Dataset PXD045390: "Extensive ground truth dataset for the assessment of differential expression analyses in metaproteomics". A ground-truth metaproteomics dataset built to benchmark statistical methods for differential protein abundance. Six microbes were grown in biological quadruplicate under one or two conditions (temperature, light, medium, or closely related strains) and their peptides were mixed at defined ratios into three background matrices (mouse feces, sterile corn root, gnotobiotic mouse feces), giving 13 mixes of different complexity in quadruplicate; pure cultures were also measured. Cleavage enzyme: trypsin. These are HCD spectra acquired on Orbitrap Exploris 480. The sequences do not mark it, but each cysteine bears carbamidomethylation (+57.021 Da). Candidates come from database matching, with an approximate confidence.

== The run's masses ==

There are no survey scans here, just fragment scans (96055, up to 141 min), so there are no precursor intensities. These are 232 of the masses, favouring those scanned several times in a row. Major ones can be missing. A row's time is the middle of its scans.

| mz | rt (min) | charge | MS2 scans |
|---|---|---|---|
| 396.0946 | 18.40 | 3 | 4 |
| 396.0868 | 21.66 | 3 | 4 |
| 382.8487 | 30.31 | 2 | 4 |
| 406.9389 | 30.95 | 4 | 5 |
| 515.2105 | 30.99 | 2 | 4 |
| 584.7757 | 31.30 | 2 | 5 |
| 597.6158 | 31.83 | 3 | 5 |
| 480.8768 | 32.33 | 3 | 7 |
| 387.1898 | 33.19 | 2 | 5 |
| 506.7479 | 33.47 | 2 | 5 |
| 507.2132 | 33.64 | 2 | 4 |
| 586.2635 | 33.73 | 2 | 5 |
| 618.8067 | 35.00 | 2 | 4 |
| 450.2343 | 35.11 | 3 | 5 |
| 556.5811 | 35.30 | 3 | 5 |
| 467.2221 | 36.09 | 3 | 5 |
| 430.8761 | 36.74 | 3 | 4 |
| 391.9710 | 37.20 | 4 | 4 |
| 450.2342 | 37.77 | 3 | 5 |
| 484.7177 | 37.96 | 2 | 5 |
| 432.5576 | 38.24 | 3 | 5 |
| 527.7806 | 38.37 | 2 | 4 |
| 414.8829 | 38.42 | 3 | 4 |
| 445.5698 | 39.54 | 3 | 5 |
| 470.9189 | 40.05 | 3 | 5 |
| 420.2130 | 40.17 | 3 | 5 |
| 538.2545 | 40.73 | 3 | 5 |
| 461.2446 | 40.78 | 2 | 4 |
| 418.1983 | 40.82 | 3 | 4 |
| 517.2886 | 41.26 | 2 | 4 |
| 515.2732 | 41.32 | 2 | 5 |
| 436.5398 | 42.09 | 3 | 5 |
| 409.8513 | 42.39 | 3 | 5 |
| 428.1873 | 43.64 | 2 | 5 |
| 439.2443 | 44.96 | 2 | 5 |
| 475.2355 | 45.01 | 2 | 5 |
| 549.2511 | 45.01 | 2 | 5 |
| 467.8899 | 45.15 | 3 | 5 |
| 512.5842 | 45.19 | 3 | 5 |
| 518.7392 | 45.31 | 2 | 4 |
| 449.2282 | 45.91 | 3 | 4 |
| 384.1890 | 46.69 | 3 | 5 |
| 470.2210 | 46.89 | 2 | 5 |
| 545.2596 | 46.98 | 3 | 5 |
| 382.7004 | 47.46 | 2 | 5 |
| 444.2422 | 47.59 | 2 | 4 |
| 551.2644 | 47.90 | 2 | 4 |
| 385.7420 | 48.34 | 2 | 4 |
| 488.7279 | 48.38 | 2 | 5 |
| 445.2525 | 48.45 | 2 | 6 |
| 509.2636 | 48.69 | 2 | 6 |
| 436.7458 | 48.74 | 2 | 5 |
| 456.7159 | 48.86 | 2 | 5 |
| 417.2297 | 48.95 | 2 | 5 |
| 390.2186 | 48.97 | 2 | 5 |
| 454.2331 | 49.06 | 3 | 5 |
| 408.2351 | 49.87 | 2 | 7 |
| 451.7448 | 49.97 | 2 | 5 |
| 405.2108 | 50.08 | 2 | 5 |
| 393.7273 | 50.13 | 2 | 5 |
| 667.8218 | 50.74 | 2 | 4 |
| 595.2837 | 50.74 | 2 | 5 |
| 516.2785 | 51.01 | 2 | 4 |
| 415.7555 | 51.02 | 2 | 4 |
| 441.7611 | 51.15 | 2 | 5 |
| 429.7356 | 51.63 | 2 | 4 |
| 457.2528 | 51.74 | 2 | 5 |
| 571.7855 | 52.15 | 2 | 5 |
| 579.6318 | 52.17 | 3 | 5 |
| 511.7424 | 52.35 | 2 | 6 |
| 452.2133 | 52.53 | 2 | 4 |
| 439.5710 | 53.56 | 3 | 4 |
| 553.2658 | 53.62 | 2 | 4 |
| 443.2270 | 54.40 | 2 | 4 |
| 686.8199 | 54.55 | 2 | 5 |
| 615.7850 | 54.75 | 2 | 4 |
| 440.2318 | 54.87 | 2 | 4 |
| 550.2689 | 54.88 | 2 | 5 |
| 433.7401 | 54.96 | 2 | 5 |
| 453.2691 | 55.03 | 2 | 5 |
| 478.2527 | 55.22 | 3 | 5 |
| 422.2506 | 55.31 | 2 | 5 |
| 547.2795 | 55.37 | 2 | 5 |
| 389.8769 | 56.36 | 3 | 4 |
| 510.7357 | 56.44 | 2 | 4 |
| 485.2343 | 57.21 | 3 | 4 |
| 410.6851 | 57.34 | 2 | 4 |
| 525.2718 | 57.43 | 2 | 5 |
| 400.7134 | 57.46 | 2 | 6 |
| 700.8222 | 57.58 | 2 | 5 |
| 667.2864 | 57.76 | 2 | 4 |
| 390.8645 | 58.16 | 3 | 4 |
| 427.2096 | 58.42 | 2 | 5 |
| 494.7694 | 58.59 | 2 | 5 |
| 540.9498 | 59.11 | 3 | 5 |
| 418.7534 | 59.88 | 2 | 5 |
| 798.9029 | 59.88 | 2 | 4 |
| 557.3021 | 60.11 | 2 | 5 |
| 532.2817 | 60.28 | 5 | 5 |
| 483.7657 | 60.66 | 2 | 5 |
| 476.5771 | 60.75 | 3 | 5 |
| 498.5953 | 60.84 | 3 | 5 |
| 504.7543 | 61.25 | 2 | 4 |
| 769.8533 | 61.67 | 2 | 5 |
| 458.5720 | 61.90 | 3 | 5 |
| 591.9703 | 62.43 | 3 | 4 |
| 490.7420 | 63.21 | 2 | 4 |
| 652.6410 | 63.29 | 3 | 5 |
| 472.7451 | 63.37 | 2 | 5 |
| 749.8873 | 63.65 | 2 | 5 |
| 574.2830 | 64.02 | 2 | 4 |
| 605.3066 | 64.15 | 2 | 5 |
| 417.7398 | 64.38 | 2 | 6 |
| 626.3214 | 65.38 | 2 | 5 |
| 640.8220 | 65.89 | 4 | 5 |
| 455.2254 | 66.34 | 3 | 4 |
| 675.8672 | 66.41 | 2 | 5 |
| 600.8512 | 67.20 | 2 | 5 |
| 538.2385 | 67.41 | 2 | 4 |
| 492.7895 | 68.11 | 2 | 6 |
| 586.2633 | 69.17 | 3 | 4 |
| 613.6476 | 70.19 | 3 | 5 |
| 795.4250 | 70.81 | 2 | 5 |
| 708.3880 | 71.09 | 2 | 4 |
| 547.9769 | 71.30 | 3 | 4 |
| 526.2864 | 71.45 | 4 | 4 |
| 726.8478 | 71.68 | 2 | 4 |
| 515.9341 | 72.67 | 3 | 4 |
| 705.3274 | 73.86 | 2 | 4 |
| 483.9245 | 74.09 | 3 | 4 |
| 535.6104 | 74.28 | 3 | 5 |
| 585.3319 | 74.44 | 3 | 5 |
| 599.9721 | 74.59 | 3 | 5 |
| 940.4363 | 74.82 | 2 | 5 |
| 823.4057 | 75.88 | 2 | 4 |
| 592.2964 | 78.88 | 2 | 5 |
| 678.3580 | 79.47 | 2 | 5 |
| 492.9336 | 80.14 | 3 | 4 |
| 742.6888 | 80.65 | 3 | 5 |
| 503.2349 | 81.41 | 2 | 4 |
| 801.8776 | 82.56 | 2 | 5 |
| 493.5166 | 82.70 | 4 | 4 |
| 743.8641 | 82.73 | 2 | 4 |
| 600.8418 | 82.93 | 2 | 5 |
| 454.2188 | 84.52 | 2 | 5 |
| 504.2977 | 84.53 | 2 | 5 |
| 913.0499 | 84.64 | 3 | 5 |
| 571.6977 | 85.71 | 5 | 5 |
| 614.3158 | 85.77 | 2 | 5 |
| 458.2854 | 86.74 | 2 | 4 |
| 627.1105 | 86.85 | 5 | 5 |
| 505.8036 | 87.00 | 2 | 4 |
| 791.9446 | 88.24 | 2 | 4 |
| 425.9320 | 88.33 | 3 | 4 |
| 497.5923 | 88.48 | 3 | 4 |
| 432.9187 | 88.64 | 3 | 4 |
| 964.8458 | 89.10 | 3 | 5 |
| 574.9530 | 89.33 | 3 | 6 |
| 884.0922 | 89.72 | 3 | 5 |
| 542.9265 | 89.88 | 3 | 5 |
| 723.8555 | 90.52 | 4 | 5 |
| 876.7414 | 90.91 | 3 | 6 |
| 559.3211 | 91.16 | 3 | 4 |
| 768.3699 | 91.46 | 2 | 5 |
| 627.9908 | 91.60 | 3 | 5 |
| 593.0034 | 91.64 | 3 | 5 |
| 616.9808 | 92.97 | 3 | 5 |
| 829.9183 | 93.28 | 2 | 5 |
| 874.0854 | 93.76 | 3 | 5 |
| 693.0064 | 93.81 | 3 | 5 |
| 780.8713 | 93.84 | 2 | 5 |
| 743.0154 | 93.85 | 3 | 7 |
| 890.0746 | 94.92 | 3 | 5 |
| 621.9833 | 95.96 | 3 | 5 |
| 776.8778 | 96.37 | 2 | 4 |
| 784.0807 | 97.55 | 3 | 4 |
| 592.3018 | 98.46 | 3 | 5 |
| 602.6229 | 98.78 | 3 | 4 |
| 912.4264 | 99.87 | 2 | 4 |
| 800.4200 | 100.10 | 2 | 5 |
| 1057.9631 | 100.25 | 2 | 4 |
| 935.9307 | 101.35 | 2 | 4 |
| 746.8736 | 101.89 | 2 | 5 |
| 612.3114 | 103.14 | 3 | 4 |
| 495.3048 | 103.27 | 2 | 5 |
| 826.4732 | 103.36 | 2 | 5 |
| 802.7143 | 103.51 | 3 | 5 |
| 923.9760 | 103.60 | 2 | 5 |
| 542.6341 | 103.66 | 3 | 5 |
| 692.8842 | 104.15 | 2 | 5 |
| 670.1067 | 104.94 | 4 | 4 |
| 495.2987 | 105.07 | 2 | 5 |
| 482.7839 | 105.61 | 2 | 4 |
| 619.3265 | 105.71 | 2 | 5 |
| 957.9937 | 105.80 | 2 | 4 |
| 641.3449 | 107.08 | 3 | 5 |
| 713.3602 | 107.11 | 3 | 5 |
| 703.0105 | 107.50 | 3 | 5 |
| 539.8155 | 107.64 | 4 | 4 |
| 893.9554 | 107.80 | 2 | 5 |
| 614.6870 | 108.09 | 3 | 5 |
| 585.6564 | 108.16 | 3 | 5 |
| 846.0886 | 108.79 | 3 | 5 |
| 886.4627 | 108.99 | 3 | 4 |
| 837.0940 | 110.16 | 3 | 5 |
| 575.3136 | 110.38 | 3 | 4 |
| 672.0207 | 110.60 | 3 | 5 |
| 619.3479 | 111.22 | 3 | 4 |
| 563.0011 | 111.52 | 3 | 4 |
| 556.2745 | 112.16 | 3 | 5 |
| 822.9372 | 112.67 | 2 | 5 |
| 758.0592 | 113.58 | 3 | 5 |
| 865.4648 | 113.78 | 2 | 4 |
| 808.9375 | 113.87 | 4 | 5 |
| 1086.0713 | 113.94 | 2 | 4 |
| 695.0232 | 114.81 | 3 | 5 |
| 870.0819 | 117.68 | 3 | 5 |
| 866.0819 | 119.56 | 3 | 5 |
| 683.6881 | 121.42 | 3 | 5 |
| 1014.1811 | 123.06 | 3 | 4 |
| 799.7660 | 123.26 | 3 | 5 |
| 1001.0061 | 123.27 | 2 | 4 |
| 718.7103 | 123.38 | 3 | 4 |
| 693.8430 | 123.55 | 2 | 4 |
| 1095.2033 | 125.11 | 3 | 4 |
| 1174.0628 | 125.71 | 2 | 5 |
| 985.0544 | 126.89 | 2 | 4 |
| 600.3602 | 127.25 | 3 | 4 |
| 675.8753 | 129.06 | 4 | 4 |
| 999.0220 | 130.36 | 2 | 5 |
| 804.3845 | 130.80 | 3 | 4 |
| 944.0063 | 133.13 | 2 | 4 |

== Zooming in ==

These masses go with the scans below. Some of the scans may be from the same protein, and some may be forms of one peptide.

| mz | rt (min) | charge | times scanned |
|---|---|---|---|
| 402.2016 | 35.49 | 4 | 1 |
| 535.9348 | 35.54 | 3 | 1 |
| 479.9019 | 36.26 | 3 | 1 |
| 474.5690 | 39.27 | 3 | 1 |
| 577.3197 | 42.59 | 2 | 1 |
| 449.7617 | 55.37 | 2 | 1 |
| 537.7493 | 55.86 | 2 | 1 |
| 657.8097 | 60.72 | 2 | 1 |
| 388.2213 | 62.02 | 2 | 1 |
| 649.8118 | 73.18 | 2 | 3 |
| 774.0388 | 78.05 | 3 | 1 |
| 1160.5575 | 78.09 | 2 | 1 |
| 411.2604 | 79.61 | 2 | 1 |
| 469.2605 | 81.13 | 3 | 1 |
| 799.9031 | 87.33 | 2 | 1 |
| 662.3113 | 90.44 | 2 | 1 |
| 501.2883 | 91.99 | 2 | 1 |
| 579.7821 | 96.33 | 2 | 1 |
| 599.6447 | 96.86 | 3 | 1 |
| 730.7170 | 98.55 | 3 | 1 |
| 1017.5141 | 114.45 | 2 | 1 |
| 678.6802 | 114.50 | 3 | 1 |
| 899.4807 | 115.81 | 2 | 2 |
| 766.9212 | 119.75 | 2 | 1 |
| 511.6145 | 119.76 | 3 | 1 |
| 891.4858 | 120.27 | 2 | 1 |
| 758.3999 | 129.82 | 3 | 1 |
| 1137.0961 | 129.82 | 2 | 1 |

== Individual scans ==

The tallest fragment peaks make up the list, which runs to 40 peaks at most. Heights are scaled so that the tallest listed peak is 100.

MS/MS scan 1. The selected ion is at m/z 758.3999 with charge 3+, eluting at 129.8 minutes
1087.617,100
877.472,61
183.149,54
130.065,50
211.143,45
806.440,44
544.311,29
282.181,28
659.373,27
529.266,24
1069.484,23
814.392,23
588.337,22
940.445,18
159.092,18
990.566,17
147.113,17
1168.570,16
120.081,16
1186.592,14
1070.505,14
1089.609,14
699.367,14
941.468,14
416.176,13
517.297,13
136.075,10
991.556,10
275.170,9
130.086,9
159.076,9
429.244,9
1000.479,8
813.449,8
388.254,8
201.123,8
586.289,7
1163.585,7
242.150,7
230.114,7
Peptide call: TGADAIGLDWSVPLAFAAELQK
Confidence: 0.99
Other possibilities: none found
Protein: Uroporphyrinogen decarboxylase (hemE, Q1MA15, Rhizobium johnstonii)
What each peak is: 120.08 = F immonium; 130.09 = y1-17; 147.11 = y1; 159.08 = b2; 159.09 = W immonium; 183.15 = PL-28 internal; 211.14 = PL internal; 230.11 = b3; 242.15 = LQ internal; 275.17 = y2; 282.18 = PLA internal; 388.25 = y3; 416.18 = b5; 517.30 = y4; 529.27 = b6; 544.31 = y10(2+); 586.29 = b7; 588.34 = y5; 659.37 = y6; 699.37 = b8; 806.44 = y7; 814.39 = b9; 877.47 = y8; 990.57 = y9; 1000.48 = b10; 1069.48 = b11-18; 1087.62 = y10; 1168.57 = b12-18

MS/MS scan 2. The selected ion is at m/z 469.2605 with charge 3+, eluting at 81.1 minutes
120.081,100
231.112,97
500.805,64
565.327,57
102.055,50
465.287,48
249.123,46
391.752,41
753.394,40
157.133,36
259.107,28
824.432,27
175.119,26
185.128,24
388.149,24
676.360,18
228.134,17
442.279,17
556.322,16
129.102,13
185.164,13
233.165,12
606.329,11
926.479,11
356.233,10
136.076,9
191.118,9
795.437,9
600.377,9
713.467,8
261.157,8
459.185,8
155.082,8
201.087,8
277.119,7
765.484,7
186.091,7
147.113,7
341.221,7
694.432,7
Peptide call: EFEAFAIRPVAR
Confidence: 0.99
Other possibilities: none found
Protein: Uroporphyrinogen decarboxylase (hemE, Q1MA15, Rhizobium johnstonii)
What each peak is: 102.06 = a1; 120.08 = F immonium; 157.13 = AI-28 internal; 175.12 = y1; 185.13 = AI internal; 201.09 = EA internal; 249.12 = a2; 259.11 = b2-18; 277.12 = b2; 356.23 = y6(2+); 388.15 = b3-18; 391.75 = y7(2+); 442.28 = y4; 459.19 = b4-18; 465.29 = y8(2+); 500.81 = y9(2+); 556.32 = y10-18(2+); 565.33 = y10(2+); 694.43 = y6-17

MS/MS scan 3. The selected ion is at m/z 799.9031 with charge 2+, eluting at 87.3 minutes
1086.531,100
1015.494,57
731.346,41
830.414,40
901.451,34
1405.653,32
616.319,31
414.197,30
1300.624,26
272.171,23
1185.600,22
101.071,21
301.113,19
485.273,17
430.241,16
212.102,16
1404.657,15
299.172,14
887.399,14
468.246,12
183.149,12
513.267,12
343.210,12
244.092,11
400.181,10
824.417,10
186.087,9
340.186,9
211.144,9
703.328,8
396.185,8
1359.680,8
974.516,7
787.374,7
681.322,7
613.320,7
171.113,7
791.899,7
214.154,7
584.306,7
Peptide call: LGQDVANAVDWSAPR
Confidence: 0.99
Other possibilities: none found
Protein: DUF5655 domain-containing protein (RL1102, Q1MKA7, Rhizobium johnstonii)
What each peak is: 101.07 = Q immonium; 171.11 = b2; 186.09 = GQ internal; 244.09 = QD internal; 272.17 = y2; 299.17 = b3; 301.11 = GQD internal; 343.21 = y3; 396.19 = b4-18; 400.18 = GQDV internal; 414.20 = b4; 430.24 = y4; 485.27 = a5; 513.27 = b5; 584.31 = b6; 616.32 = y5; 681.32 = b7-17; 731.35 = y6; 830.41 = y7; 901.45 = y8; 1015.49 = y9; 1086.53 = y10; 1185.60 = y11; 1300.62 = y12

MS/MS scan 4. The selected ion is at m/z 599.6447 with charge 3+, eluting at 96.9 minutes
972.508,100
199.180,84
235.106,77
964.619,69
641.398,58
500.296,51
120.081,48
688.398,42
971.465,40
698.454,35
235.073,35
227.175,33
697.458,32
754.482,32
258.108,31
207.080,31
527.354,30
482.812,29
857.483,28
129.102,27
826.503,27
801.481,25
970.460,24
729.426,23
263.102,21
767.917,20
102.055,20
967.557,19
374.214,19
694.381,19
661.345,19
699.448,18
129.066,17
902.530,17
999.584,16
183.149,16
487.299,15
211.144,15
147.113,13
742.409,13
Peptide call: DFFATFTPKPVAEAQK
Confidence: 0.90
Other possibilities: none found
Protein: VOC domain-containing protein (RL3233, Q1MEA6, Rhizobium johnstonii)
What each peak is: 102.06 = E immonium; 120.08 = F immonium; 129.10 = y1-18; 147.11 = y1; 235.11 = a2; 263.10 = b2; 694.38 = y13(2+); 742.41 = y7; 767.92 = y14(2+); 967.56 = y9
Probably mixed in: AGELEGIPLGIK, 2+, precursor 598.85. Ions: 129.07 = b2; 258.11 = b3; 527.35 = y5; 697.46 = y7; 826.50 = y8

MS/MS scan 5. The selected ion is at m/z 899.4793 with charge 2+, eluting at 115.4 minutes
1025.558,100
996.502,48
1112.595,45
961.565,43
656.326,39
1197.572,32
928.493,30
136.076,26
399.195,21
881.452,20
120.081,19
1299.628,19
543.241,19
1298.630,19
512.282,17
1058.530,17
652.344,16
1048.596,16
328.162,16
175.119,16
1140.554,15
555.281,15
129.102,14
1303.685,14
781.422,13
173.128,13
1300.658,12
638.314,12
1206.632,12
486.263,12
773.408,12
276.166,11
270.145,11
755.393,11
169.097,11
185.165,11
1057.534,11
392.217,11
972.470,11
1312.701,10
Peptide call: VLSGESLSPPPLWLM[+15.9949]R
Confidence: 0.90
Other possibilities: none found
Protein: Uroporphyrinogen decarboxylase (hemE, Q1MA15, Rhizobium johnstonii)
What each peak is: 175.12 = y1; 185.17 = a2; 486.26 = b5; 555.28 = b6-18; 755.39 = b8-18; 773.41 = b8; 928.49 = y7; 961.57 = y8-64; 1025.56 = y8; 1048.60 = y9-64; 1112.60 = y9; 1312.70 = y11

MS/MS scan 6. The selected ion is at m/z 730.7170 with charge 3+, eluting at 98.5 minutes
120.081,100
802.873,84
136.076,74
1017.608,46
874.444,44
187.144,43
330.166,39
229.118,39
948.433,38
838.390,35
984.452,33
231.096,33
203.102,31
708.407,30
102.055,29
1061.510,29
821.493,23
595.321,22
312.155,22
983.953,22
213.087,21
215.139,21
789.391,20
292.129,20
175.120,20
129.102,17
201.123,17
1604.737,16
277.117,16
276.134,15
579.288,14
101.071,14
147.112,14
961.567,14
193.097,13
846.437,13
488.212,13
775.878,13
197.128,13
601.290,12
Peptide call: IDTLGLDEDNSPVIIEYKR
Confidence: 0.99
Other possibilities: none found
Protein: DUF5655 domain-containing protein (RL1102, Q1MKA7, Rhizobium johnstonii)
What each peak is: 102.06 = E immonium; 136.08 = Y immonium; 175.12 = y1; 201.12 = a2; 229.12 = b2; 312.16 = b3-18; 330.17 = b3; 595.32 = y4; 708.41 = y5; 789.39 = y13(2+); 821.49 = y6; 874.44 = y15(2+); 1017.61 = y8

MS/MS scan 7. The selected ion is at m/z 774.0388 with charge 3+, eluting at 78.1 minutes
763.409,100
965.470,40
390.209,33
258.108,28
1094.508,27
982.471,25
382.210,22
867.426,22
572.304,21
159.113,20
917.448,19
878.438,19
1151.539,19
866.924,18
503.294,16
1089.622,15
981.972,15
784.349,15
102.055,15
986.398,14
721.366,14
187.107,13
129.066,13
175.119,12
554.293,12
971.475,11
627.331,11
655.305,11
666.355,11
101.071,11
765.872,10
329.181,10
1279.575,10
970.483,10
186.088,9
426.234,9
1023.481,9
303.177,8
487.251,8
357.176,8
Peptide call: SVGSLQPTAEAGQESDPYLSQR
Confidence: 0.99
Other possibilities: none found
Protein: DUF5655 domain-containing protein (RL1102, Q1MKA7, Rhizobium johnstonii)
What each peak is: 101.07 = Q immonium; 102.06 = E immonium; 129.07 = AG internal; 159.11 = a2; 175.12 = y1; 186.09 = GQ internal; 187.11 = b2; 258.11 = QE internal; 303.18 = y2; 329.18 = SLQ internal; 382.21 = y6(2+); 390.21 = y3; 426.23 = b5-18; 503.29 = y4; 554.29 = b6-18; 572.30 = b6; 666.36 = y5; 763.41 = y6; 878.44 = y7; 965.47 = y8; 970.48 = b10; 1094.51 = y9; 1279.58 = y11

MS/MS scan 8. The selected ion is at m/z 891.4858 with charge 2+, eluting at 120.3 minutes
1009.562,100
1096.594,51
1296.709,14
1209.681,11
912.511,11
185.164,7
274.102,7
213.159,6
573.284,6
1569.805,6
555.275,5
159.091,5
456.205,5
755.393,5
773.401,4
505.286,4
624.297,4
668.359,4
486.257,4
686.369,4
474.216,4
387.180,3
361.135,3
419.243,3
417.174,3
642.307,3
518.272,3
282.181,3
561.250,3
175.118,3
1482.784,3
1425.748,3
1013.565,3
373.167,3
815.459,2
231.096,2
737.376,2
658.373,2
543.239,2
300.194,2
Against scan 5, this peptide measures about 15.99 Da lighter. Recurring here: scan 5's b5, b8 and y1. Moved by the same mass: scan 5's y7 to 912.51, y8 to 1009.56, y9 to 1096.59, y11 to 1296.71.
Peptide call: VLSGESLSPPPLWLMR
Confidence: 0.99
Other possibilities: none found
Protein: Uroporphyrinogen decarboxylase (hemE, Q1MA15, Rhizobium johnstonii)
What each peak is: 159.09 = W immonium; 175.12 = y1; 185.16 = a2; 213.16 = b2; 274.10 = SGE internal; 282.18 = b3-18; 300.19 = b3; 361.14 = SGES internal; 419.24 = y3; 486.26 = b5; 505.29 = y8(2+); 555.28 = b6-18; 573.28 = b6; 658.37 = a7; 668.36 = b7-18; 686.37 = b7; 755.39 = b8-18; 773.40 = b8; 815.46 = y6; 912.51 = y7; 1009.56 = y8; 1096.59 = y9; 1209.68 = y10; 1296.71 = y11; 1425.75 = y12; 1482.78 = y13; 1569.81 = y14

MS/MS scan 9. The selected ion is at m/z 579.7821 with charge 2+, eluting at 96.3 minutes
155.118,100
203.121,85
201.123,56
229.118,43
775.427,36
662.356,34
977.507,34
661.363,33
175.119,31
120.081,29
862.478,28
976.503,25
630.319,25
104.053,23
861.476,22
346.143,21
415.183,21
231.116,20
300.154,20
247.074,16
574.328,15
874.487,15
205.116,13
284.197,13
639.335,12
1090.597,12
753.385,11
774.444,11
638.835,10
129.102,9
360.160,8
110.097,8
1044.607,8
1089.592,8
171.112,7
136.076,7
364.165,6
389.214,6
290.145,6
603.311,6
Peptide call: FSFFPATADR
Confidence: 0.90
Other possibilities: none found
Protein: Acetyltransferase (RL4660, Q1MA96, Rhizobium johnstonii)
What each peak is: 120.08 = F immonium; 175.12 = y1; 290.15 = y2; 364.17 = b3-18; 630.32 = y6
Probably mixed in: VMDLADLDSLSGKVDR, 3+, precursor 578.63. Ions: 231.12 = b2; 346.14 = b3; 389.21 = y3; 574.33 = y5; 661.36 = y6; 774.44 = y7; 861.48 = y8; 976.50 = y9; 1089.59 = y10

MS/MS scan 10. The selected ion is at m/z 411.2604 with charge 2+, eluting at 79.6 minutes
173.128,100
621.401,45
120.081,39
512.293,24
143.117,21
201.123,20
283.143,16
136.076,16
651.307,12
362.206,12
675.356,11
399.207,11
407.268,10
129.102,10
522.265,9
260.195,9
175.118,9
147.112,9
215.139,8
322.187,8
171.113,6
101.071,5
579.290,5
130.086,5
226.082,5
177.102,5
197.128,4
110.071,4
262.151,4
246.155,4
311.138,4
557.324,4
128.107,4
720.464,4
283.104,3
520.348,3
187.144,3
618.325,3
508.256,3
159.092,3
Peptide call: TVTLFLK
Confidence: 0.98
Other possibilities: none found
Protein: DUF5655 domain-containing protein (RL1102, Q1MKA7, Rhizobium johnstonii)
What each peak is: 120.08 = F immonium; 129.10 = y1-18; 130.09 = y1-17; 147.11 = y1; 173.13 = a2; 187.14 = TL-28 internal; 197.13 = TL-18 internal; 201.12 = b2; 215.14 = TL internal; 260.20 = y2; 362.21 = TLF internal; 407.27 = y3; 520.35 = y4; 621.40 = y5; 720.46 = y6

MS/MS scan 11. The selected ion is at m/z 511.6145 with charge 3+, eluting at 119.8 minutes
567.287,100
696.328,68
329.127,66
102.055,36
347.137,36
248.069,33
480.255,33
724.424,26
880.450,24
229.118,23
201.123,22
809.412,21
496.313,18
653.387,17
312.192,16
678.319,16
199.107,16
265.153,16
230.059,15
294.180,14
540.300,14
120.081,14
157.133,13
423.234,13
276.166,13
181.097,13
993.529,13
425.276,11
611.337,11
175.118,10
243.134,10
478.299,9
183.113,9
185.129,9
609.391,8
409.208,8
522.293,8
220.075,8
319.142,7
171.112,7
Peptide call: LDPTILALESGFTR
Confidence: 0.99
Other possibilities: none found
Protein: DUF5655 domain-containing protein (RL1102, Q1MKA7, Rhizobium johnstonii)
What each peak is: 102.06 = E immonium; 120.08 = F immonium; 157.13 = LA-28 internal; 171.11 = PT-28 internal; 175.12 = y1; 181.10 = PT-18 internal; 185.13 = LA internal; 199.11 = PT internal; 201.12 = a2; 229.12 = b2; 243.13 = LE internal; 276.17 = y2; 294.18 = PTI-18 internal; 312.19 = PTI internal; 409.21 = b4-18; 423.23 = y3; 425.28 = PTIL internal; 480.26 = y4; 496.31 = PTILA internal; 522.29 = b5-18; 540.30 = b5; 567.29 = y5; 609.39 = PTILAL internal; 653.39 = b6; 678.32 = y6-18; 696.33 = y6; 724.42 = b7; 809.41 = y7; 880.45 = y8; 993.53 = y9

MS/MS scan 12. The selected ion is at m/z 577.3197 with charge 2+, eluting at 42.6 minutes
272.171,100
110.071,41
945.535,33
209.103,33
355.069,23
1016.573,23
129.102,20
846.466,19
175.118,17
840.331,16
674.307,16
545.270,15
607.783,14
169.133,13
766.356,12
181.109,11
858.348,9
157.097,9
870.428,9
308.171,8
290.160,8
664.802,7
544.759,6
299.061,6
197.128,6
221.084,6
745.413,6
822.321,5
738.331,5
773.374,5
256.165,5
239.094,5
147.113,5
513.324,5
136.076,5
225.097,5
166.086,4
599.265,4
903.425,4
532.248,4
Peptide call: HAVTQVTIER
Confidence: 0.99
Other possibilities: none found
Protein: Segregation and condensation protein A (scpA, Q1MHM7, Rhizobium johnstonii)
What each peak is: 110.07 = H immonium; 175.12 = y1; 181.11 = a2; 209.10 = b2; 290.16 = b3-18; 308.17 = b3; 745.41 = y6; 846.47 = y7; 945.54 = y8; 1016.57 = y9
Probably mixed in: EIHGSCSSPVESADPR, 3+, precursor 576.59. Ions: 272.17 = y2; 545.27 = y5; 674.31 = y6; 773.37 = y7; 870.43 = y8

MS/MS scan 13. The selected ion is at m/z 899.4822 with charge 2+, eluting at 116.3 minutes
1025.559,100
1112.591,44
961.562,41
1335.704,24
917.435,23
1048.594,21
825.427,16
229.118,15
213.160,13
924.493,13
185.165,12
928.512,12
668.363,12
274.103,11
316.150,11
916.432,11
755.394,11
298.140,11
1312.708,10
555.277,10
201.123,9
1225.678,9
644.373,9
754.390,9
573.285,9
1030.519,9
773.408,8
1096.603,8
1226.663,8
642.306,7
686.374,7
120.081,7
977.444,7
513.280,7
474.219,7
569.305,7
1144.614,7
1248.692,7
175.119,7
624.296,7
Same precursor as scan 5. The peaks in common include that scan's b8, y1, y7, y8, y9 and y11.
Peptide call: VLSGESLSPPPLWLM[+15.9949]R
Confidence: 0.90
Other possibilities: none found
Protein: Uroporphyrinogen decarboxylase (hemE, Q1MA15, Rhizobium johnstonii)
What each peak is: 175.12 = y1; 185.17 = a2; 201.12 = LS internal; 213.16 = b2; 274.10 = SGE internal; 513.28 = y8(2+); 555.28 = b6-18; 573.29 = b6; 668.36 = b7-18; 686.37 = b7; 755.39 = b8-18; 773.41 = b8; 928.51 = y7; 961.56 = y8-64; 1025.56 = y8; 1048.59 = y9-64; 1112.59 = y9; 1225.68 = y10; 1312.71 = y11
Probably mixed in: VESFPSNLVAGQFGFAK, 2+, precursor 899.46. Ions: 229.12 = b2; 316.15 = b3; 569.31 = y5; 754.39 = y7; 825.43 = y8; 924.49 = y9; 1335.70 = y13

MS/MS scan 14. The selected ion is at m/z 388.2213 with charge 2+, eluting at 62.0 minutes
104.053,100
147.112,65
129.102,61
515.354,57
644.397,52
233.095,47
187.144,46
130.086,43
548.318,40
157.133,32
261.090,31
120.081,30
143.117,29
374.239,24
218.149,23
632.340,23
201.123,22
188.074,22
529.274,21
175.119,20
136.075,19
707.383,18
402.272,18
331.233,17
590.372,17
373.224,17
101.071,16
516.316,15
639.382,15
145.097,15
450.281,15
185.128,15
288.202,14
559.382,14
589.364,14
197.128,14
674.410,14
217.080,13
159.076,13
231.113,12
Peptide call: MELALAK
Confidence: 0.98
Other possibilities: none found
Protein: SsrA-binding protein (smpB, Q1MJ62, Rhizobium johnstonii)
What each peak is: 104.05 = M immonium; 129.10 = y1-18; 130.09 = y1-17; 147.11 = y1; 157.13 = LA-28 internal; 185.13 = LA internal; 201.12 = y2-17; 218.15 = y2; 233.10 = a2; 261.09 = b2; 331.23 = y3; 402.27 = y4; 515.35 = y5; 644.40 = y6

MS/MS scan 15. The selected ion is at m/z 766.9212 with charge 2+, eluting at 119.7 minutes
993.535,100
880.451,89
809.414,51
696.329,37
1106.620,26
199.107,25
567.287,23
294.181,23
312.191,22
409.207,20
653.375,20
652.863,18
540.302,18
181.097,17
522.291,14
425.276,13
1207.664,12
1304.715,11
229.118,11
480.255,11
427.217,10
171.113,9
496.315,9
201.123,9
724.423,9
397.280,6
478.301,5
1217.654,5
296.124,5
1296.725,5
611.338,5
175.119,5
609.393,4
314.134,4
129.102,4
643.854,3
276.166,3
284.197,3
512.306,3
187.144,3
Same neutral mass as scan 11, in a different charge state and at about the same time. Shared peaks include scan 11's y1, y2, y4, y5, y6, y7, y8 and y9.
Peptide call: LDPTILALESGFTR
Confidence: 0.99
Other possibilities: none found
Protein: DUF5655 domain-containing protein (RL1102, Q1MKA7, Rhizobium johnstonii)
What each peak is: 171.11 = PT-28 internal; 175.12 = y1; 181.10 = PT-18 internal; 199.11 = PT internal; 201.12 = a2; 229.12 = b2; 276.17 = y2; 294.18 = PTI-18 internal; 296.12 = DPT-18 internal; 312.19 = PTI internal; 314.13 = DPT internal; 409.21 = b4-18; 425.28 = PTIL internal; 427.22 = b4; 480.26 = y4; 496.32 = PTILA internal; 512.31 = a5; 522.29 = b5-18; 540.30 = b5; 567.29 = y5; 609.39 = PTILAL internal; 643.85 = y12-18(2+); 652.86 = y12(2+); 696.33 = y6; 724.42 = b7; 809.41 = y7; 880.45 = y8; 993.54 = y9; 1106.62 = y10; 1207.66 = y11; 1304.72 = y12

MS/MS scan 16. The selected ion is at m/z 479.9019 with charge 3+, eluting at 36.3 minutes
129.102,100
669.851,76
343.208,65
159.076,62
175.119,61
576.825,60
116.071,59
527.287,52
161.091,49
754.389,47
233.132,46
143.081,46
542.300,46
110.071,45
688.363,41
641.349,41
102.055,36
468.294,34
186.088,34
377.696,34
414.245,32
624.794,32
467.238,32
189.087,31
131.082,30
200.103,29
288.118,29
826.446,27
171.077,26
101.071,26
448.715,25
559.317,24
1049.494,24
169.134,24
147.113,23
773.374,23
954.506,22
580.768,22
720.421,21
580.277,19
Peptide call: M[+15.9949]IAGHGTPDQAPAR
Confidence: 0.90
Other possibilities: none found
Protein: Uroporphyrinogen decarboxylase (hemE, Q1MA15, Rhizobium johnstonii)
What each peak is: 101.07 = Q immonium; 110.07 = H immonium; 175.12 = y1; 233.13 = a2; 343.21 = y3; 377.70 = y7(2+); 414.25 = y4; 542.30 = y5; 580.28 = y12-18(2+); 754.39 = y7

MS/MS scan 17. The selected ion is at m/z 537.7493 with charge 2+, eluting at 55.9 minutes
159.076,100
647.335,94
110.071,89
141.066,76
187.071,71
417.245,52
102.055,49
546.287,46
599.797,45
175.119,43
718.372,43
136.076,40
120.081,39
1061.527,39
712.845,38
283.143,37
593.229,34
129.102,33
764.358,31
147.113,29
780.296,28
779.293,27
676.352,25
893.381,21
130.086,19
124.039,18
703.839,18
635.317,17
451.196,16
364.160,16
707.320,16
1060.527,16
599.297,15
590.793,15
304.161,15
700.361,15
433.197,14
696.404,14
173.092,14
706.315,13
Peptide call: FYEAIGCSK
Confidence: 0.90
Other possibilities: none found
Protein: VOC domain-containing protein (RL3233, Q1MEA6, Rhizobium johnstonii)
What each peak is: 102.06 = E immonium; 120.08 = F immonium; 129.10 = y1-18; 130.09 = y1-17; 136.08 = Y immonium; 147.11 = y1; 283.14 = a2; 451.20 = y4; 635.32 = y6; 764.36 = y7
Probably mixed in: GEPEHGGDIATELER, 3+, precursor 537.25. Ions: 175.12 = y1; 187.07 = b2; 304.16 = y2; 417.25 = y3; 546.29 = y4; 647.34 = y5; 718.37 = y6; 779.29 = b8; 1060.53 = y10

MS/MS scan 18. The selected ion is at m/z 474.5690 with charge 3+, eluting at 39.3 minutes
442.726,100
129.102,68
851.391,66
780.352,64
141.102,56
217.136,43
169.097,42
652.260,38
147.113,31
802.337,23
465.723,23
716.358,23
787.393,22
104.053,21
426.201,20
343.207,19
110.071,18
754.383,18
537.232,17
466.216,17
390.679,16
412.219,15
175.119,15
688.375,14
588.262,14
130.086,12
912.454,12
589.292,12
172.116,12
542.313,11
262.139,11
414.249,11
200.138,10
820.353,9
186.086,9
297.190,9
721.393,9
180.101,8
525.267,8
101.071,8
Compared with scan 16, the neutral mass is about 16.00 Da lighter. Shared peaks include that scan's y1, y3, y4, y5 and y7.
Peptide call: MIAGHGTPDQAPAR
Confidence: 0.95
Other possibilities: none found
Protein: Uroporphyrinogen decarboxylase (hemE, Q1MA15, Rhizobium johnstonii)
What each peak is: 101.07 = Q immonium; 104.05 = M immonium; 110.07 = H immonium; 175.12 = y1; 217.14 = a2; 343.21 = y3; 414.25 = y4; 525.27 = y10(2+); 542.31 = y5; 589.29 = y12(2+); 754.38 = y7; 912.45 = y9

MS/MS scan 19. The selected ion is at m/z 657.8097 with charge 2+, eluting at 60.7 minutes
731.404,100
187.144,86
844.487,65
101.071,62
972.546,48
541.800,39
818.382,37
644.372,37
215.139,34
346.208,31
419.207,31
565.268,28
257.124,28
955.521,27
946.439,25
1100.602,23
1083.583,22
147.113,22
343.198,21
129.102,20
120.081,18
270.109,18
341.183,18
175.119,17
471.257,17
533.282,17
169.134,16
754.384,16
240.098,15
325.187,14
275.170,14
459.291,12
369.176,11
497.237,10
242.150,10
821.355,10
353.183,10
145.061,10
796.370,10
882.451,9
Peptide call: DGPVQGNLDPM[+15.9949]R
Confidence: 0.90
Other possibilities: none found
Protein: Uroporphyrinogen decarboxylase (hemE, Q1MA15, Rhizobium johnstonii)
What each peak is: 101.07 = Q immonium; 145.06 = a2; 175.12 = y1; 270.11 = b3; 341.18 = a4; 369.18 = b4; 419.21 = y3; 497.24 = b5; 754.38 = y7-64; 818.38 = y7; 946.44 = y8
Probably mixed in: TLQQLSGQIAQK, 2+, precursor 657.87. Ions: 147.11 = y1; 215.14 = b2; 275.17 = y2; 343.20 = b3; 346.21 = y3; 459.29 = y4; 471.26 = b4; 644.37 = y6; 731.40 = y7; 844.49 = y8; 972.55 = y9; 1100.60 = y10

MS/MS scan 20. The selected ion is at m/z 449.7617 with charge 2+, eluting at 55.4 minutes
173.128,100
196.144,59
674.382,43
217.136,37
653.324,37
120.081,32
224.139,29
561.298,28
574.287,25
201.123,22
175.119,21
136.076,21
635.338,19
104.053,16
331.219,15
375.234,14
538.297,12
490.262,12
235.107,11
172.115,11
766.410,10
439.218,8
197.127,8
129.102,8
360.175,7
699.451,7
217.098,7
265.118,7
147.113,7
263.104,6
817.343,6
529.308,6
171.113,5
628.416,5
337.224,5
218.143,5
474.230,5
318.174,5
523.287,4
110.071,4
Peptide call: no peptide assigned

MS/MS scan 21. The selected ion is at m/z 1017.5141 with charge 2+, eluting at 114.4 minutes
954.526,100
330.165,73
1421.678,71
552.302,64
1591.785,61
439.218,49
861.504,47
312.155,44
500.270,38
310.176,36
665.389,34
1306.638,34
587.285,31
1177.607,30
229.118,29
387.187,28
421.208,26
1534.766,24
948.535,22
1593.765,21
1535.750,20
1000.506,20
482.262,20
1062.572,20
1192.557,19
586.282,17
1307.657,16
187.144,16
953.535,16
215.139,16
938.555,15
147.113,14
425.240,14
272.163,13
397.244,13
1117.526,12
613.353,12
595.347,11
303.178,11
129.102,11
Relative to scan 6, this peptide measures about 156.12 Da lighter. Shared peaks include that scan's b2 and b3. Shifted by that mass: that scan's y5 to 552.30 (y4 here), y6 to 665.39 (y5 here), y8 to 861.50 (y7 here).
Peptide call: IDTLGLDEDNSPVIIEYK
Confidence: 0.99
Other possibilities: none found
Protein: DUF5655 domain-containing protein (RL1102, Q1MKA7, Rhizobium johnstonii)
What each peak is: 129.10 = y1-18; 147.11 = y1; 187.14 = TL-28 internal; 215.14 = TL internal; 229.12 = b2; 272.16 = TLG internal; 310.18 = y2; 312.16 = b3-18; 330.17 = b3; 387.19 = DTLG internal; 397.24 = SPVI internal; 421.21 = y3-18; 425.24 = b4-18; 439.22 = y3; 482.26 = b5-18; 500.27 = b5; 552.30 = y4; 595.35 = b6-18; 613.35 = b6; 665.39 = y5; 861.50 = y7; 948.54 = y8; 1062.57 = y9; 1177.61 = y10; 1306.64 = y11; 1421.68 = y12; 1534.77 = y13; 1591.79 = y14

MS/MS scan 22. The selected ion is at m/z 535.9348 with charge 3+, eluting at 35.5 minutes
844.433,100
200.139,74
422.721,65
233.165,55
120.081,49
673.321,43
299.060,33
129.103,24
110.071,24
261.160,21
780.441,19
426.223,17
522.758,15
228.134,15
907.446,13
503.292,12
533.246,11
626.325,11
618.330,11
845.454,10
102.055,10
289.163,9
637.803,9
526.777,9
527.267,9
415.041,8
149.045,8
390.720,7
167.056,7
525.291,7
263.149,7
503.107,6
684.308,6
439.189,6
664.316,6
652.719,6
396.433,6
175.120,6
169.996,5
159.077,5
Peptide call: FLATEHSTGHVHGGR
Confidence: 0.99
Other possibilities: none found
Protein: DUF5655 domain-containing protein (RL1102, Q1MKA7, Rhizobium johnstonii)
What each peak is: 102.06 = E immonium; 110.07 = H immonium; 120.08 = F immonium; 175.12 = y1; 233.17 = a2; 261.16 = b2; 263.15 = y5(2+); 289.16 = y3; 426.22 = y4; 522.76 = y10(2+); 525.29 = y5; 637.80 = y12(2+); 664.32 = y13-18(2+); 673.32 = y13(2+); 907.45 = y9

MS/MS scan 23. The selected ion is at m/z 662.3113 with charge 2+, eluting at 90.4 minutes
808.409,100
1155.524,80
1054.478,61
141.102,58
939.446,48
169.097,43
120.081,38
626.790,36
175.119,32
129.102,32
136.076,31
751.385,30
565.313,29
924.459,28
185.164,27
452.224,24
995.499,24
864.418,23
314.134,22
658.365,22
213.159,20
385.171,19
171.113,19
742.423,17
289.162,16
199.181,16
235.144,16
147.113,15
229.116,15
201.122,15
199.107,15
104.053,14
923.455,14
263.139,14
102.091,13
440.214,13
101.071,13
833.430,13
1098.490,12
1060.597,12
Peptide call: APTDMGWLYNR
Confidence: 0.99
Other possibilities: none found
Protein: VOC domain-containing protein (RL3233, Q1MEA6, Rhizobium johnstonii)
What each peak is: 104.05 = M immonium; 136.08 = Y immonium; 141.10 = a2; 169.10 = b2; 171.11 = PT-28 internal; 175.12 = y1; 199.11 = PT internal; 289.16 = y2; 314.13 = PTD internal; 385.17 = b4; 452.22 = y3; 565.31 = y4; 626.79 = y10(2+); 751.39 = y5; 808.41 = y6; 939.45 = y7; 1054.48 = y8; 1155.52 = y9

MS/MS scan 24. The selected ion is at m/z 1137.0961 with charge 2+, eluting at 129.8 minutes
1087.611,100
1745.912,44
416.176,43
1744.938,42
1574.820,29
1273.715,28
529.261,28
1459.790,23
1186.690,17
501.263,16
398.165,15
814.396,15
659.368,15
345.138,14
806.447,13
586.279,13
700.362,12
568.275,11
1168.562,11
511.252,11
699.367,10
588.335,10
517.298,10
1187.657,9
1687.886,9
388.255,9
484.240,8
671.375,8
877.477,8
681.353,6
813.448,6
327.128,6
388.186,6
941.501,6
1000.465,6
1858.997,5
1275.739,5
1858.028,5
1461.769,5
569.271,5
Same neutral mass as scan 1, at another charge and at about the same time. The peaks in common include that scan's b10, y3, y4, y5, y6, y7, y8 and y10.
Peptide call: TGADAIGLDWSVPLAFAAELQK
Confidence: 0.99
Other possibilities: none found
Protein: Uroporphyrinogen decarboxylase (hemE, Q1MA15, Rhizobium johnstonii)
What each peak is: 327.13 = b4-18; 345.14 = b4; 388.26 = y3; 398.17 = b5-18; 416.18 = b5; 501.26 = a6; 511.25 = b6-18; 517.30 = y4; 529.26 = b6; 568.28 = b7-18; 586.28 = b7; 588.34 = y5; 659.37 = y6; 671.38 = a8; 681.35 = b8-18; 699.37 = b8; 806.45 = y7; 814.40 = b9; 877.48 = y8; 1000.47 = b10; 1087.61 = y10; 1168.56 = b12-18; 1186.69 = y11; 1273.72 = y12; 1459.79 = y13; 1574.82 = y14; 1687.89 = y15; 1744.94 = y16; 1858.03 = y17

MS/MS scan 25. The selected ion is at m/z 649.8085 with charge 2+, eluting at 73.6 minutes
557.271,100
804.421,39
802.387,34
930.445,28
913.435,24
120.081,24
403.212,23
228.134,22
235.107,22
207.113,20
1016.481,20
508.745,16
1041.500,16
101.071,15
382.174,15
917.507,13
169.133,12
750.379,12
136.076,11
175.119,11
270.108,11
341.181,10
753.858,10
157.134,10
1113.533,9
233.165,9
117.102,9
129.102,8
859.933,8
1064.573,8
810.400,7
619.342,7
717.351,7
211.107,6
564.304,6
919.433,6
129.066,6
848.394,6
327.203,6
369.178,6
Compared with scan 19, the neutral mass is about 16.00 Da lighter. Recurring here: that scan's b3, b4 and y1. Moved by the same mass: that scan's y3 to 403.21, y7 to 802.39, y8 to 930.45.
Peptide call: DGPVQGNLDPMR
Confidence: 0.90
Other possibilities: none found
Protein: Uroporphyrinogen decarboxylase (hemE, Q1MA15, Rhizobium johnstonii)
What each peak is: 101.07 = Q immonium; 175.12 = y1; 270.11 = b3; 341.18 = a4; 369.18 = b4; 403.21 = y3; 802.39 = y7; 930.45 = y8
Probably mixed in: SFFIGQAAGTTAK, 2+, precursor 649.84. Ions: 235.11 = b2; 382.17 = b3; 619.34 = y7; 804.42 = y9; 917.51 = y10; 1064.57 = y11

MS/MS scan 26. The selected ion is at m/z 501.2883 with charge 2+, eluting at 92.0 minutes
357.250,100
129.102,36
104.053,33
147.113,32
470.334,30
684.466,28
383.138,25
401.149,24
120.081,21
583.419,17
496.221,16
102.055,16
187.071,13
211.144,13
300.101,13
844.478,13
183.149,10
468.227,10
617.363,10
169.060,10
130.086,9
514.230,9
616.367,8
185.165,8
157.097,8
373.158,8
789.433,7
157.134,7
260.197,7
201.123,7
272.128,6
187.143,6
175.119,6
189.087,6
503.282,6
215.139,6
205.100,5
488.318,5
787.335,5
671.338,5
Peptide call: EGMTLIPLK
Confidence: 0.99
Other possibilities: none found
Protein: SsrA-binding protein (smpB, Q1MJ62, Rhizobium johnstonii)
What each peak is: 102.06 = a1; 104.05 = M immonium; 129.10 = y1-18; 130.09 = y1-17; 147.11 = y1; 169.06 = b2-18; 183.15 = IP-28 internal; 187.07 = b2; 187.14 = TL-28 internal; 211.14 = IP internal; 215.14 = TL internal; 260.20 = y2; 300.10 = b3-18; 357.25 = y3; 401.15 = b4-18; 470.33 = y4; 514.23 = b5-18; 583.42 = y5; 684.47 = y6

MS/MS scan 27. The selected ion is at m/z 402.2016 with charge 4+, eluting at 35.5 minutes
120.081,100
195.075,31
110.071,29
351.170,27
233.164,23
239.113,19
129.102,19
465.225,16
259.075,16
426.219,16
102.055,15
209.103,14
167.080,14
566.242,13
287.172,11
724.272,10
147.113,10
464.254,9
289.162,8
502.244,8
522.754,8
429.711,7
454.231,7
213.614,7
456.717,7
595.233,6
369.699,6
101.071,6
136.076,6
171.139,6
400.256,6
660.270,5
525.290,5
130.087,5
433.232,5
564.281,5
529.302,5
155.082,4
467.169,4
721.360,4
The same neutral mass as scan 22, in a different charge state and at about the same time. Shared peaks include that scan's y3, y4, y5 and y10(2+).
Peptide call: FLATEHSTGHVHGGR
Confidence: 0.90
Other possibilities: none found
Protein: DUF5655 domain-containing protein (RL1102, Q1MKA7, Rhizobium johnstonii)
What each peak is: 102.06 = E immonium; 110.07 = H immonium; 120.08 = F immonium; 213.61 = y4(2+); 233.16 = a2; 289.16 = y3; 426.22 = y4; 454.23 = y9(2+); 522.75 = y10(2+); 525.29 = y5; 721.36 = y14-17(2+)

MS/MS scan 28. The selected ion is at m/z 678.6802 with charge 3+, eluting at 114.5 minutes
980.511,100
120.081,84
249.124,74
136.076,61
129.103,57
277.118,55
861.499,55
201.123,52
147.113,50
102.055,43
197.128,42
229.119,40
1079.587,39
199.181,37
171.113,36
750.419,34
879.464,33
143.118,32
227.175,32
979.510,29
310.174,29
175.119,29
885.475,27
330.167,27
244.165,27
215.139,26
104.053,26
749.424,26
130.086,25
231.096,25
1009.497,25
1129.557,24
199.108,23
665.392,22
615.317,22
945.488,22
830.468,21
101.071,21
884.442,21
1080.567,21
Same neutral mass as scan 21, in a different charge state and at about the same time. Recurring here: scan 21's b2, b3, y1, y2, y5 and y7.
Peptide call: IDTLGLDEDNSPVIIEYK
Confidence: 0.90
Other possibilities: none found
Protein: DUF5655 domain-containing protein (RL1102, Q1MKA7, Rhizobium johnstonii)
What each peak is: 102.06 = E immonium; 129.10 = y1-18; 130.09 = y1-17; 136.08 = Y immonium; 147.11 = y1; 201.12 = a2; 229.12 = b2; 310.17 = y2; 330.17 = b3; 665.39 = y5; 861.50 = y7

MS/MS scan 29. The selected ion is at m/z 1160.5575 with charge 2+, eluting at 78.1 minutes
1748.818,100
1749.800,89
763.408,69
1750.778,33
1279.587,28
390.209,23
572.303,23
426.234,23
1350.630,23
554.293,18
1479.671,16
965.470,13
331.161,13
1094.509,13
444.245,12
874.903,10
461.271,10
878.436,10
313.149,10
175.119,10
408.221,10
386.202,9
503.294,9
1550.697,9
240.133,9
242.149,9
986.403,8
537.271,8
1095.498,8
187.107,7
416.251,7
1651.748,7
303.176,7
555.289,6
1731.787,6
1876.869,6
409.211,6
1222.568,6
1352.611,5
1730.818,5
The same neutral mass as scan 7, at another charge and at about the same time. Recurring here: scan 7's y2, y3, y4, y6, y7, y8, y9 and y11.
Peptide call: SVGSLQPTAEAGQESDPYLSQR
Confidence: 0.99
Other possibilities: none found
Protein: DUF5655 domain-containing protein (RL1102, Q1MKA7, Rhizobium johnstonii)
What each peak is: 175.12 = y1; 187.11 = b2; 242.15 = LQ internal; 303.18 = y2; 313.15 = b4-18; 331.16 = b4; 386.20 = GSLQ internal; 390.21 = y3; 416.25 = a5; 426.23 = b5-18; 444.25 = b5; 503.29 = y4; 554.29 = b6-18; 572.30 = b6; 763.41 = y6; 874.90 = y16(2+); 878.44 = y7; 965.47 = y8; 1094.51 = y9; 1222.57 = y10; 1279.59 = y11; 1350.63 = y12; 1479.67 = y13; 1550.70 = y14; 1651.75 = y15; 1731.79 = y16-17; 1748.82 = y16; 1876.87 = y17

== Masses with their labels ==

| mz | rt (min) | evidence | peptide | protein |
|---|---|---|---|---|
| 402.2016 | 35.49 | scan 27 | FLATEHSTGHVHGGR | DUF5655 domain-containing protein (Q1MKA7) |
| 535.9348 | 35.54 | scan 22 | FLATEHSTGHVHGGR | DUF5655 domain-containing protein (Q1MKA7) |
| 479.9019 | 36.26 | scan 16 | M[+15.9949]IAGHGTPDQAPAR | hemE |
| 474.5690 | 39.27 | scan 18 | MIAGHGTPDQAPAR | hemE |
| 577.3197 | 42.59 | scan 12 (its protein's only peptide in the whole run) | HAVTQVTIER | scpA (rests on one peptide) |
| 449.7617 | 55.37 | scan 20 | unknown | - |
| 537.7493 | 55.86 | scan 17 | FYEAIGCSK | VOC domain-containing protein (Q1MEA6) |
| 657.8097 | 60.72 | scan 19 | DGPVQGNLDPM[+15.9949]R | hemE |
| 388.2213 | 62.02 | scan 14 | MELALAK | smpB |
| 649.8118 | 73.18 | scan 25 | DGPVQGNLDPMR | hemE |
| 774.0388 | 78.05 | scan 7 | SVGSLQPTAEAGQESDPYLSQR | DUF5655 domain-containing protein (Q1MKA7) |
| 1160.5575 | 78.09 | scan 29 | SVGSLQPTAEAGQESDPYLSQR | DUF5655 domain-containing protein (Q1MKA7) |
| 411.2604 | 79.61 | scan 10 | TVTLFLK | DUF5655 domain-containing protein (Q1MKA7) |
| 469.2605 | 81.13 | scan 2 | EFEAFAIRPVAR | hemE |
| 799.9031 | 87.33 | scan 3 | LGQDVANAVDWSAPR | DUF5655 domain-containing protein (Q1MKA7) |
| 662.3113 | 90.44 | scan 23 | APTDMGWLYNR | VOC domain-containing protein (Q1MEA6) |
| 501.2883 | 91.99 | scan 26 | EGMTLIPLK | smpB |
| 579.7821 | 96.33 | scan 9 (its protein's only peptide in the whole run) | FSFFPATADR | Acetyltransferase (Q1MA96) (rests on one peptide) |
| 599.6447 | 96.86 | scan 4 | DFFATFTPKPVAEAQK | VOC domain-containing protein (Q1MEA6) |
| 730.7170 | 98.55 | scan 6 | IDTLGLDEDNSPVIIEYKR | DUF5655 domain-containing protein (Q1MKA7) |
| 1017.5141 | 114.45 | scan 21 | IDTLGLDEDNSPVIIEYK | DUF5655 domain-containing protein (Q1MKA7) |
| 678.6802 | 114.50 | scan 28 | IDTLGLDEDNSPVIIEYK | DUF5655 domain-containing protein (Q1MKA7) |
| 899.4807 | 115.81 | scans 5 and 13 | VLSGESLSPPPLWLM[+15.9949]R | hemE |
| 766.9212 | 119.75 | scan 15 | LDPTILALESGFTR | DUF5655 domain-containing protein (Q1MKA7) |
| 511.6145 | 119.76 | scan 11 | LDPTILALESGFTR | DUF5655 domain-containing protein (Q1MKA7) |
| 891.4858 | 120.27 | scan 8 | VLSGESLSPPPLWLMR | hemE |
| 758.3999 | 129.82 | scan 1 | TGADAIGLDWSVPLAFAAELQK | hemE |
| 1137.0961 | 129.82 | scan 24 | TGADAIGLDWSVPLAFAAELQK | hemE |

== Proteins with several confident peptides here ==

- Scans 1, 2, 5, 8, 13, 16, 18, 19, 24 and 25: 5 peptides of Uroporphyrinogen decarboxylase (hemE, Q1MA15, Rhizobium johnstonii). These scans cover residues 11-26, 152-165, 215-226 and 258-291 of its 343 residues.
- Scans 3, 6, 7, 10, 11, 15, 21, 22, 27, 28 and 29: 7 peptides of DUF5655 domain-containing protein (RL1102, Q1MKA7, Rhizobium johnstonii). These scans cover residues 44-77, 109-123, 183-204 and 262-282 of its 319 residues.
- Scans 4, 17 and 23: 3 peptides of VOC domain-containing protein (RL3233, Q1MEA6, Rhizobium johnstonii). These scans cover residues 20-28, 54-69 and 103-113 of its 138 residues.
- Scans 14 and 26: 2 peptides of SsrA-binding protein (smpB, Q1MJ62, Rhizobium johnstonii). These scans cover residues 98-106 and 117-123 of its 151 residues.